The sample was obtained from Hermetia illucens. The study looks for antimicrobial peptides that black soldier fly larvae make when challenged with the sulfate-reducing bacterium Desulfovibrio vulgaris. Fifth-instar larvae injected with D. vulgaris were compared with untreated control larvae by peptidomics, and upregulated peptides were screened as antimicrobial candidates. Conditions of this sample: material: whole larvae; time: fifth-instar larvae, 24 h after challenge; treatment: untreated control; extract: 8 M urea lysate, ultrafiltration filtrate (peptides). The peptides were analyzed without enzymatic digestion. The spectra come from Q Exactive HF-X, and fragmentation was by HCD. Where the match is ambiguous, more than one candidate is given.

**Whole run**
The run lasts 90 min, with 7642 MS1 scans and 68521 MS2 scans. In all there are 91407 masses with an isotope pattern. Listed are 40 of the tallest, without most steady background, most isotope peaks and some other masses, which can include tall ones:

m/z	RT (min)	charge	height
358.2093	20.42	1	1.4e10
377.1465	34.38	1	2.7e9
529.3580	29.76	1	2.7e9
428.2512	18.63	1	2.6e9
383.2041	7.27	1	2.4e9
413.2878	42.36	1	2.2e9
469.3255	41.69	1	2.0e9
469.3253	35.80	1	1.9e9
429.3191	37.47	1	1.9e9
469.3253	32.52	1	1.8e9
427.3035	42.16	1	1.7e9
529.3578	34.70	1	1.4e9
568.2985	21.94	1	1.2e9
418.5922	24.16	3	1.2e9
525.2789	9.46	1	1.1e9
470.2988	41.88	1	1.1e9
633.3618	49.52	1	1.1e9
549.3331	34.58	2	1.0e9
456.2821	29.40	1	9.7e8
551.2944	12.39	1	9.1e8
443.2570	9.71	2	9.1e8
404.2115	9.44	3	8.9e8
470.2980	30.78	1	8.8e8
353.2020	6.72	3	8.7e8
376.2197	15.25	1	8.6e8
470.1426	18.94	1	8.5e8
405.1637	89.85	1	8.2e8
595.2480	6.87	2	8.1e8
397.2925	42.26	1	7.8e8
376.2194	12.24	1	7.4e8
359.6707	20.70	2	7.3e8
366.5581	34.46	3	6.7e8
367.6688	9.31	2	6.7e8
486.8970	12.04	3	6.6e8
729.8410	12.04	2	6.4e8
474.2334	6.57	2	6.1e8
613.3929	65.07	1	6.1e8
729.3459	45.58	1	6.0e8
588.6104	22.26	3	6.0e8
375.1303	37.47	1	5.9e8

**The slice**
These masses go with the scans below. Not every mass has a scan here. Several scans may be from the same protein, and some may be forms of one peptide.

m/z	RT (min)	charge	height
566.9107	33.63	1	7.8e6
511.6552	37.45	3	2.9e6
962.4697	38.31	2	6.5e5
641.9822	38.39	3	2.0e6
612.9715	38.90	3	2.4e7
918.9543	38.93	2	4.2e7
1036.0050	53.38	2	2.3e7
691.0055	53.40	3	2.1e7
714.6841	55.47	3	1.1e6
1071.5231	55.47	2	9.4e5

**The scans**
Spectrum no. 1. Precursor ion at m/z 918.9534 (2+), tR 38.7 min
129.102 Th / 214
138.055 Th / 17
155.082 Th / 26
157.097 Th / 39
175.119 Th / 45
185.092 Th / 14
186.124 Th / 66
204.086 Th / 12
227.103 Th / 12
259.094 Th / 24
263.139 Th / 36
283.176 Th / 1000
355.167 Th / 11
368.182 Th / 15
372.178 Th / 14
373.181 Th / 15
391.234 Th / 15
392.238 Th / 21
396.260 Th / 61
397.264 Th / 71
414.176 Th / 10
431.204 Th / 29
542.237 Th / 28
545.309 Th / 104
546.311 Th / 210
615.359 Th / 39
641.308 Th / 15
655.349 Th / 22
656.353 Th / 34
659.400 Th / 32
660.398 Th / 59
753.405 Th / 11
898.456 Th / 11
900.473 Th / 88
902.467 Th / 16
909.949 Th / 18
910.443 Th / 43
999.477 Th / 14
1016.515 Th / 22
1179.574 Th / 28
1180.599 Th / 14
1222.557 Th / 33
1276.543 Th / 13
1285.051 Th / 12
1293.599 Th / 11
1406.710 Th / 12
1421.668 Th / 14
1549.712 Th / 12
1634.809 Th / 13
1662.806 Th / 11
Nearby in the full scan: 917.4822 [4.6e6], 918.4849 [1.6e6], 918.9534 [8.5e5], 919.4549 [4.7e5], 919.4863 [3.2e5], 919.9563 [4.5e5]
Explained peaks: {"y1 +R": 175.119, "y6": 615.359, "y9 +SAE": 902.467, "y10 +N": 1016.515, "y11 +Y": 1179.574, "y13 +QV": 1406.710, "b3 +[Gln->pyro-Glu]-QYR": 431.204, "b10": 1222.557, "b11 +A": 1293.599, "b13 +GA": 1421.668, "b14 +Q": 1549.712, "b15 +I": 1662.806, "y10-NH3": 999.477, "b3-NH3": 414.176, "b4-NH3": 542.237, "b5-NH3": 641.308, "b11-NH3": 1276.543, "a15": 1634.809, "precursor-H2O^2+": 909.949, "precursor-NH3^2+": 910.443}
Sequences that fit: {"[Gln->pyro-Glu]-QYRQVYNSAEAGAQIR": "very high"}
Protein: Pupal cuticle protein Edg-78E (HERILL_LOCUS13171, A0A7R8V1E0)

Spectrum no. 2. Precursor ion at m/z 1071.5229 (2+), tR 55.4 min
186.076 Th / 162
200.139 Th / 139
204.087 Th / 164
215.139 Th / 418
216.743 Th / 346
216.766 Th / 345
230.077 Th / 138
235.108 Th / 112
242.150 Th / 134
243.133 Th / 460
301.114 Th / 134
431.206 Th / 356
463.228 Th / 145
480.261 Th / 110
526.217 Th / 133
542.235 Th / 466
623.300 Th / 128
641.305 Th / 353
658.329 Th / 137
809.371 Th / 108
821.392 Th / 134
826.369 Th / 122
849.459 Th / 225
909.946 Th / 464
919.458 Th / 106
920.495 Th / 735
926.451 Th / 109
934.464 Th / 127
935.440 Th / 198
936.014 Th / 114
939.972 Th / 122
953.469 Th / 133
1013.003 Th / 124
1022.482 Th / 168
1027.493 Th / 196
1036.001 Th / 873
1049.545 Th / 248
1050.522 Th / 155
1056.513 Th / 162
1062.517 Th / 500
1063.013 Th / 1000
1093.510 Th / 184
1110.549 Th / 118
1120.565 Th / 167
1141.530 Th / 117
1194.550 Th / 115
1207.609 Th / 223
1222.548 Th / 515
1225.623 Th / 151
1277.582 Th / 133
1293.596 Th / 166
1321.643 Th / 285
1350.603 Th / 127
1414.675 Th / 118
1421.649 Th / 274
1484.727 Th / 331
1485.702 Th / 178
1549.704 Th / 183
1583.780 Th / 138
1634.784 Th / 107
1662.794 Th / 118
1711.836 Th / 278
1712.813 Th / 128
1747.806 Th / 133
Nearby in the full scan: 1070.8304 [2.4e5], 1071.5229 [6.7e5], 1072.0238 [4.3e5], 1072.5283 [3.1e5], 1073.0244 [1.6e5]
Relative to scan 1, the neutral mass is about 305.14 Da heavier. Recurring here: that scan's b3, b10, b11, b13, b14 and b15. Moved by the same mass: that scan's y1 to 480.261 (y4 here), y6 to 920.495 (y9 here), y9 to 1207.609 (y12 here), y10 to 1321.643 (y13 here), y11 to 1484.727 (y14 here).
Explained peaks: {"y4": 480.261, "y8": 849.459, "y9 +A": 920.495, "y10 +E": 1049.545, "y11 +A": 1120.565, "y12 +S": 1207.609, "y13 +N": 1321.643, "y14 +Y": 1484.727, "y15 +V": 1583.780, "y16 +Q": 1711.836, "y17^2+ +R": 934.464, "b3 +[Gln->pyro-Glu]-QYR": 431.206, "b5 +QV": 658.329, "b6 +Y": 821.392, "b7 +N": 935.440, "b8 +S": 1022.482, "b9 +A": 1093.510, "b10 +E": 1222.548, "b11 +A": 1293.596, "b12 +G": 1350.603, "b13 +A": 1421.649, "b14 +Q": 1549.704, "b15 +I": 1662.794, "b16^2+ +R": 909.946, "b17^2+ +S": 953.469, "y4-NH3": 463.228, "b4-NH3": 542.235, "b5-NH3": 641.305, "a10": 1194.550, "precursor-H2O^2+": 1062.517, "precursor-NH3^2+": 1063.013, "SF internal": 235.108, "QI internal": 242.150}
Sequences that fit: {"[Gln->pyro-Glu]-QYRQVYNSAEAGAQIRSFA": "very high"}
Protein: Pupal cuticle protein Edg-78E (HERILL_LOCUS13171, A0A7R8V1E0)

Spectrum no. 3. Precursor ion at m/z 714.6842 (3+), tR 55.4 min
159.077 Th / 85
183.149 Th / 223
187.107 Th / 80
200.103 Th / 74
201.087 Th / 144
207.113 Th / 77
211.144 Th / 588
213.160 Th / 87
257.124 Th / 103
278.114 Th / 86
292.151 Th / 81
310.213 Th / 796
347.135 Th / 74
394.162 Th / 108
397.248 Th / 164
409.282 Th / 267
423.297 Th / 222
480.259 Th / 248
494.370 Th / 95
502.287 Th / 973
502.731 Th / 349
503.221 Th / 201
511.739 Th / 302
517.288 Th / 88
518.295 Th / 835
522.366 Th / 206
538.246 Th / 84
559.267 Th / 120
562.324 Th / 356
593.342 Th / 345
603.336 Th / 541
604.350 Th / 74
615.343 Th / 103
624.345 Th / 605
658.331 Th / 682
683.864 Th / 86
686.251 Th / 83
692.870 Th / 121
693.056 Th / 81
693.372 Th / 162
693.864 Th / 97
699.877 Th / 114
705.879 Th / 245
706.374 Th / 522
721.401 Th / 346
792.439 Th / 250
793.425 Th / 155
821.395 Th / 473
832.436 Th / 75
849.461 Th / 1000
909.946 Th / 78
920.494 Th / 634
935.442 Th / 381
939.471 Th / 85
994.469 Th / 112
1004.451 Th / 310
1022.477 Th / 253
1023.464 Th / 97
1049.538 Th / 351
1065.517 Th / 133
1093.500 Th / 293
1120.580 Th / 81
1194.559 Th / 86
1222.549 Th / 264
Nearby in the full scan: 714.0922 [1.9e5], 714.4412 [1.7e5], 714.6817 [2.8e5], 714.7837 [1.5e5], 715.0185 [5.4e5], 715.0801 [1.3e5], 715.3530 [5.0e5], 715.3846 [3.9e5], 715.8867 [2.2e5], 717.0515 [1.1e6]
The same neutral mass as scan 2, in a different charge state and at about the same time. Recurring here: scan 2's b9, b10, b16^2+, y4, y8, y9, y10 and y11.
Explained peaks: {"y4": 480.259, "y5 +I": 593.342, "y6 +Q": 721.401, "y7 +A": 792.439, "y8 +G": 849.461, "y9 +A": 920.494, "y10 +E": 1049.538, "y11 +A": 1120.580, "b4": 559.267, "b5 +V": 658.331, "b6 +Y": 821.395, "b7 +N": 935.442, "b8 +S": 1022.477, "b8^2+": 511.739, "b9 +A": 1093.500, "b10 +E": 1222.549, "b16^2+": 909.946, "y8-NH3": 832.436, "b8-H2O": 1004.451, "b8-H2O^2+": 502.731, "b8-NH3^2+": 503.221, "b9-H2O^2+": 538.246, "a9": 1065.517, "a10": 1194.559, "SA internal": 159.077, "AQ internal": 200.103, "AE internal": 201.087, "GAQ internal": 257.124, "YN internal": 278.114}
Sequences that fit: {"[Gln->pyro-Glu]-QYRQVYNSAEAGAQIRSFA": "very high"}
Protein: Pupal cuticle protein Edg-78E (HERILL_LOCUS13171, A0A7R8V1E0)

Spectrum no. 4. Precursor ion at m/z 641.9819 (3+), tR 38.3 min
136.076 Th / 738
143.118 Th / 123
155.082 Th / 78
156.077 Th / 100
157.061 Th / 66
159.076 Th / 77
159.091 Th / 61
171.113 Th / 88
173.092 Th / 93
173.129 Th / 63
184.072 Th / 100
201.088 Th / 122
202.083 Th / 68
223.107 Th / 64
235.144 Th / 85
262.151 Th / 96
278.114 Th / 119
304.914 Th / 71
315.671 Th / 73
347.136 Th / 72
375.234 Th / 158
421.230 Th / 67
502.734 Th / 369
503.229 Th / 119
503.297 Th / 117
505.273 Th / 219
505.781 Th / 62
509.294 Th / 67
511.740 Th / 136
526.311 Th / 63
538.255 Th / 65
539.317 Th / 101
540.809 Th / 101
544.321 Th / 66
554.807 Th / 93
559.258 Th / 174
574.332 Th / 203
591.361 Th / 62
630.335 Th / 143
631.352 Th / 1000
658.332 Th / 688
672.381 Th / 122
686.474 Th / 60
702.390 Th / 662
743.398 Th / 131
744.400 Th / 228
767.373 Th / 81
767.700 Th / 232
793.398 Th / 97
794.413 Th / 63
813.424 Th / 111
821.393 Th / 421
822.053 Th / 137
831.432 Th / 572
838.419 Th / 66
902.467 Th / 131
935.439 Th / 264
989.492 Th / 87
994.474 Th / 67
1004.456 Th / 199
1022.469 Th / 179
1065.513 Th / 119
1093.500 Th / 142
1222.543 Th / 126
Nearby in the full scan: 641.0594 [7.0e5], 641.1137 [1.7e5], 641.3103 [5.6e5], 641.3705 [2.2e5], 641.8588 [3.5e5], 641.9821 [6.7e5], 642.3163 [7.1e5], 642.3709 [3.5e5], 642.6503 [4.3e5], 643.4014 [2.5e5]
Relative to scan 1, this peptide measures about 87.03 Da heavier. Shared peaks include that scan's b10. Moved by the same mass: scan 1's y1 to 262.151 (y2 here), y6 to 702.390 (y7 here), y9 to 989.492 (y10 here).
Explained peaks: {"y2 +RS": 262.151, "y3 +I": 375.234, "y4 +Q": 503.297, "y5 +A": 574.332, "y6 +G": 631.352, "y7 +A": 702.390, "y8 +E": 831.432, "y9 +A": 902.467, "y10 +S": 989.492, "b4": 559.258, "b5 +V": 658.332, "b6 +Y": 821.393, "b7 +N": 935.439, "b8 +S": 1022.469, "b8^2+": 511.740, "b9 +A": 1093.500, "b10 +E": 1222.543, "y8-H2O": 813.424, "b8-H2O": 1004.456, "b8-H2O^2+": 502.734, "b8-NH3^2+": 503.229, "b9-H2O^2+": 538.255, "a5": 630.335, "a6": 793.398, "a8": 994.474, "a9": 1065.513, "SA internal": 159.076, "AE-CO internal": 173.092, "NS-H2O internal": 184.072, "AE internal": 201.088, "NS internal": 202.083, "YN internal": 278.114, "imm. Y": 136.076}
Sequences that fit: {"[Gln->pyro-Glu]-QYRQVYNSAEAGAQIRS": "very high"}
Protein: Pupal cuticle protein Edg-78E (HERILL_LOCUS13171, A0A7R8V1E0)

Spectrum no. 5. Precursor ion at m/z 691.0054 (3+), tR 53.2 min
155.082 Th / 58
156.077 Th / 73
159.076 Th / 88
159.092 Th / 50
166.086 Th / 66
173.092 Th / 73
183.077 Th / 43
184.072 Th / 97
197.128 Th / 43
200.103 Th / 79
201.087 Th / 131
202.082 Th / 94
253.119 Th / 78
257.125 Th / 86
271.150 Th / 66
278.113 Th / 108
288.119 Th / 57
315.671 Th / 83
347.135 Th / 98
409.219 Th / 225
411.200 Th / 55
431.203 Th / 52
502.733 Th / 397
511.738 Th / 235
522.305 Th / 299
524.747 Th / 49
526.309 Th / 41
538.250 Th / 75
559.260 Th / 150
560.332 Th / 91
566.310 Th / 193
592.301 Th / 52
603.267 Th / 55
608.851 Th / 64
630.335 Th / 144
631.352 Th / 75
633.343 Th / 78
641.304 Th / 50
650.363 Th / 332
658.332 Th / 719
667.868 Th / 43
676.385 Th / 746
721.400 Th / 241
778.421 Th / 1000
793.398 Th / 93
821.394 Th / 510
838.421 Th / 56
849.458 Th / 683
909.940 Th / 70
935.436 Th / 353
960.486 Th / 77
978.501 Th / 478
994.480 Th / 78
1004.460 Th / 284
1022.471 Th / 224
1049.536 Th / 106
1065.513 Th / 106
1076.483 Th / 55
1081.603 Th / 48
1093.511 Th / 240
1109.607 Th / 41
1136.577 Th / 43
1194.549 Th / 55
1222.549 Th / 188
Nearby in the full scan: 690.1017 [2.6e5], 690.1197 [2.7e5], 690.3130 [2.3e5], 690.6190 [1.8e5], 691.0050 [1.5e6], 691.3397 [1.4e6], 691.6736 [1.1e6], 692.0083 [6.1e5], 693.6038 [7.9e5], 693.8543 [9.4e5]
Against scan 3, the neutral mass is about 71.04 Da lighter. Shared peaks include scan 3's b5, b6, b7, b8, b8^2+, b9, b10 and b16^2+. Moved by the same mass: that scan's y4 to 409.219 (y3 here), y5 to 522.305 (y4 here), y6 to 650.363 (y5 here), y7 to 721.400 (y6 here), y8 to 778.421 (y7 here).
Explained peaks: {"y1 +F": 166.086, "y2 +S": 253.119, "y3 +R": 409.219, "y4 +I": 522.305, "y5 +Q": 650.363, "y6 +A": 721.400, "y7 +G": 778.421, "y8 +A": 849.458, "y9 +E": 978.501, "y10 +A": 1049.536, "y11 +S": 1136.577, "b3 +[Gln->pyro-Glu]-QYR": 431.203, "b4 +Q": 559.260, "b5 +V": 658.332, "b6 +Y": 821.394, "b6^2+": 411.200, "b7 +N": 935.436, "b8 +S": 1022.471, "b8^2+": 511.738, "b9 +A": 1093.511, "b10 +E": 1222.549, "b16^2+": 909.940, "y9-H2O": 960.486, "b5-NH3": 641.304, "b8-H2O": 1004.460, "b8-H2O^2+": 502.733, "b9-NH3": 1076.483, "b9-H2O^2+": 538.250, "b10-NH3^2+": 603.267, "a5": 630.335, "a6": 793.398, "a8": 994.480, "a9": 1065.513, "a10": 1194.549, "SA internal": 159.076, "AE-CO internal": 173.092, "AE-H2O internal": 183.077, "NS-H2O internal": 184.072, "AQ internal": 200.103, "AE internal": 201.087, "NS internal": 202.082, "GAQ internal": 257.125, "YN internal": 278.113, "SAE internal": 288.119}
Sequences that fit: {"[Gln->pyro-Glu]-QYRQVYNSAEAGAQIRSF": "very high"}
Protein: Pupal cuticle protein Edg-78E (HERILL_LOCUS13171, A0A7R8V1E0)

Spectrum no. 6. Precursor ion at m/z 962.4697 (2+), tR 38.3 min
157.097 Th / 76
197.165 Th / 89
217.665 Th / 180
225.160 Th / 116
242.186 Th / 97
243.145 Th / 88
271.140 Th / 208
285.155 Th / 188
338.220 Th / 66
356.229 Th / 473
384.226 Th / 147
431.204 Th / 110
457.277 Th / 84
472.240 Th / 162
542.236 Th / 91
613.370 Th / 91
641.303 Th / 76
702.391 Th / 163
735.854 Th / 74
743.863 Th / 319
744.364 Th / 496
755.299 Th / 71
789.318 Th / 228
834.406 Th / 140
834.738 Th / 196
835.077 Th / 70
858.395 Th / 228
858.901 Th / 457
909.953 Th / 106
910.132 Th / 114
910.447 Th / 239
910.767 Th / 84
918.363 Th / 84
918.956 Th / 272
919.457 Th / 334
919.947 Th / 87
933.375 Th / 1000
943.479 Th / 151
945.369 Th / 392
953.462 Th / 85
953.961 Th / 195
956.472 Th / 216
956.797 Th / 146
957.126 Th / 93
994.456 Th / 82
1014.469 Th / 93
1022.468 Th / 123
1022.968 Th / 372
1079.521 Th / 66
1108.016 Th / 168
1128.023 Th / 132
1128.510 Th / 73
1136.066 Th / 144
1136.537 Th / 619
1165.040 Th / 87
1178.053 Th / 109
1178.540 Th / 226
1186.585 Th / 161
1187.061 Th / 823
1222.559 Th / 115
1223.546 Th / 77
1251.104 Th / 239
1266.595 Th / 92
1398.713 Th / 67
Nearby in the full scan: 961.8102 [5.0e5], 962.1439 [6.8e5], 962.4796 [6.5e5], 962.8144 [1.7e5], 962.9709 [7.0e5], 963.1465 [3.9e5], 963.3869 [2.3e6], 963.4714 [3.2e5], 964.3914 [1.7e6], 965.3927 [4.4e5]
Same neutral mass as scan 4, at another charge and at about the same time. Recurring here: scan 4's b8, b10 and y7.
Explained peaks: {"y7": 702.391, "y12": 1266.595, "b3 +[Gln->pyro-Glu]-QYR": 431.204, "b8": 1022.468, "b10 +AE": 1222.559, "b16^2+": 909.953, "b4-NH3": 542.236, "b5-NH3": 641.303, "precursor-H2O^2+": 953.462, "precursor-NH3^2+": 953.961}
Sequences that fit: {"[Gln->pyro-Glu]-QYRQVYNSAEAGAQIRS": "high"}
Protein: Pupal cuticle protein Edg-78E (HERILL_LOCUS13171, A0A7R8V1E0)

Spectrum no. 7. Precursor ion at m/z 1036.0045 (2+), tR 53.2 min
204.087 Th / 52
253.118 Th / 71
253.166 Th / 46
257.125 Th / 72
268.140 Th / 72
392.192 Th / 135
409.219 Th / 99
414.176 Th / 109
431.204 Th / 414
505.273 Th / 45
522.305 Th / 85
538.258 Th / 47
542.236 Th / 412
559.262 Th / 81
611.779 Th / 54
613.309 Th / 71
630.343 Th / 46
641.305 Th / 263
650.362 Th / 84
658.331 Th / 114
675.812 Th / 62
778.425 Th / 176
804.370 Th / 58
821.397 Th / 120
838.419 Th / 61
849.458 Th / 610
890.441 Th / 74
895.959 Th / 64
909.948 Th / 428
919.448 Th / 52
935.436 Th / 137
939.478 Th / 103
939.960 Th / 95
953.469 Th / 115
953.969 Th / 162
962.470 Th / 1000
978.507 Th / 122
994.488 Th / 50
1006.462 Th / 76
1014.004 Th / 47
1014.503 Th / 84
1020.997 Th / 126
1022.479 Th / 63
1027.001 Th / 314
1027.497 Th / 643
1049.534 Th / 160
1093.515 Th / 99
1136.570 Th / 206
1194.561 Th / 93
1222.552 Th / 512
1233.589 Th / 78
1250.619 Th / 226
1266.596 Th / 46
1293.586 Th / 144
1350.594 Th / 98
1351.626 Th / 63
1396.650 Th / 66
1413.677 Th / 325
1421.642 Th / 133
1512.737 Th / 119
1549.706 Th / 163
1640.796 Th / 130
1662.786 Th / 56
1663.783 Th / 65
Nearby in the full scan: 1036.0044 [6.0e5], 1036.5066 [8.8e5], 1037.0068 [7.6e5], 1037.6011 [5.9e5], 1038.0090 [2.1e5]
Same neutral mass as scan 5, in a different charge state and at about the same time. The peaks in common include that scan's y3, y4, y5, y7, y8, y9, y10 and y11.
Explained peaks: {"y2 +SF": 253.118, "y3 +R": 409.219, "y4 +I": 522.305, "y5 +Q": 650.362, "y7 +GA": 778.425, "y8 +A": 849.458, "y9 +E": 978.507, "y10 +A": 1049.534, "y11 +S": 1136.570, "y12 +N": 1250.619, "y13 +Y": 1413.677, "y14 +V": 1512.737, "y15 +Q": 1640.796, "b3 +[Gln->pyro-Glu]-QYR": 431.204, "b4 +Q": 559.262, "b5 +V": 658.331, "b6 +Y": 821.397, "b7 +N": 935.436, "b8 +S": 1022.479, "b9 +A": 1093.515, "b10 +E": 1222.552, "b10^2+": 611.779, "b11 +A": 1293.586, "b12 +G": 1350.594, "b12^2+": 675.812, "b13 +A": 1421.642, "b14 +Q": 1549.706, "b15 +I": 1662.786, "b16^2+ +R": 909.948, "b17^2+ +S": 953.469, "y3-NH3": 392.192, "y4-NH3": 505.273, "y12-NH3": 1233.589, "y13-NH3": 1396.650, "y16-NH3^2+": 890.441, "b3-NH3": 414.176, "b4-NH3": 542.236, "b5-NH3": 641.305, "b6-NH3": 804.370, "b9-H2O^2+": 538.258, "a10": 1194.561, "precursor-H2O^2+": 1027.001, "precursor-NH3^2+": 1027.497, "GAQ internal": 257.125, "b17^2+ isotope": 953.969, "b15 isotope": 1663.783}
Sequences that fit: {"[Gln->pyro-Glu]-QYRQVYNSAEAGAQIRSF": "very high"}
Protein: Pupal cuticle protein Edg-78E (HERILL_LOCUS13171, A0A7R8V1E0)

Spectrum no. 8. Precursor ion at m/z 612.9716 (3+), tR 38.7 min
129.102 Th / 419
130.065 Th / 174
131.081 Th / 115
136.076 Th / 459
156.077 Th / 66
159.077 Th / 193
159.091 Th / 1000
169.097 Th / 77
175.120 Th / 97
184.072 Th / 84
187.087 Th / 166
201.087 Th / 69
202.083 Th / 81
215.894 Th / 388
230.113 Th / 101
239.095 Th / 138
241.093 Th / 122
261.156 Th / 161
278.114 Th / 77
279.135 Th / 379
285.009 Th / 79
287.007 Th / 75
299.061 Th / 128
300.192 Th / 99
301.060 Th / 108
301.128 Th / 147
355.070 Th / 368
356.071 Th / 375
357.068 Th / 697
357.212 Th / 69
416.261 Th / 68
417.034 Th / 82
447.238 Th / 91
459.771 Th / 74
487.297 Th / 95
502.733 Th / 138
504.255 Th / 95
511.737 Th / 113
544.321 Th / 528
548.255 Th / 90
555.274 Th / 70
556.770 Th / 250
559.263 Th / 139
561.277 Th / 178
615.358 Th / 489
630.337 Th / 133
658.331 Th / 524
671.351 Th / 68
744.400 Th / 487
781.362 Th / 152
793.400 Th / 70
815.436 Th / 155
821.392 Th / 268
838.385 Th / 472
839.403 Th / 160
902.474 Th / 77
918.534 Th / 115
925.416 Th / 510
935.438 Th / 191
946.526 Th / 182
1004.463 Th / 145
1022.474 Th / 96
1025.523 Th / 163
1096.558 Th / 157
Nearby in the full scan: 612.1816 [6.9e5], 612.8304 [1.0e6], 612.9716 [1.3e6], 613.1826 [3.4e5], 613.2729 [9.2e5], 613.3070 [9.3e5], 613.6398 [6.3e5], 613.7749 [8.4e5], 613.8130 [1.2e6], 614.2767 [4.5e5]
The same neutral mass as scan 1, in a different charge state and at about the same time. Shared peaks include that scan's y1, y6 and y9.
Explained peaks: {"y1 +R": 175.120, "y3 +QI": 416.261, "y4 +A": 487.297, "y5 +G": 544.321, "y6 +A": 615.358, "y7 +E": 744.400, "y8 +A": 815.436, "y9 +S": 902.474, "b4": 559.263, "b5 +V": 658.331, "b6 +Y": 821.392, "b7 +N": 935.438, "b8 +S": 1022.474, "b8^2+": 511.737, "b8-H2O": 1004.463, "b8-H2O^2+": 502.733, "a5": 630.337, "a6": 793.400, "imm. Y": 136.076}
Sequences that fit: {"[Gln->pyro-Glu]-QYRQVYNSAEAGAQIR": "very high"}
Protein: Pupal cuticle protein Edg-78E (HERILL_LOCUS13171, A0A7R8V1E0)

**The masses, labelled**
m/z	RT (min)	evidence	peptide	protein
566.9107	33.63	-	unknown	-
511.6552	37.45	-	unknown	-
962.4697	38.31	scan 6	[Gln->pyro-Glu]-QYRQVYNSAEAGAQIRS	Pupal cuticle protein Edg-78E (A0A7R8V1E0)
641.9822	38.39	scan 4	[Gln->pyro-Glu]-QYRQVYNSAEAGAQIRS	Pupal cuticle protein Edg-78E (A0A7R8V1E0)
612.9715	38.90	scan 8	[Gln->pyro-Glu]-QYRQVYNSAEAGAQIR	Pupal cuticle protein Edg-78E (A0A7R8V1E0)
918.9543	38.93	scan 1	[Gln->pyro-Glu]-QYRQVYNSAEAGAQIR	Pupal cuticle protein Edg-78E (A0A7R8V1E0)
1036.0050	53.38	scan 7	[Gln->pyro-Glu]-QYRQVYNSAEAGAQIRSF	Pupal cuticle protein Edg-78E (A0A7R8V1E0)
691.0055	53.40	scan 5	[Gln->pyro-Glu]-QYRQVYNSAEAGAQIRSF	Pupal cuticle protein Edg-78E (A0A7R8V1E0)
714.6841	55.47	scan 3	[Gln->pyro-Glu]-QYRQVYNSAEAGAQIRSFA	Pupal cuticle protein Edg-78E (A0A7R8V1E0)
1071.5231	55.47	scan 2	[Gln->pyro-Glu]-QYRQVYNSAEAGAQIRSFA	Pupal cuticle protein Edg-78E (A0A7R8V1E0)

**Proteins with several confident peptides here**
- Scans 1, 2, 3, 4, 5, 6, 7 and 8: 4 peptides of Pupal cuticle protein Edg-78E (HERILL_LOCUS13171, A0A7R8V1E0). These scans cover residues 17-35 of its 100 residues.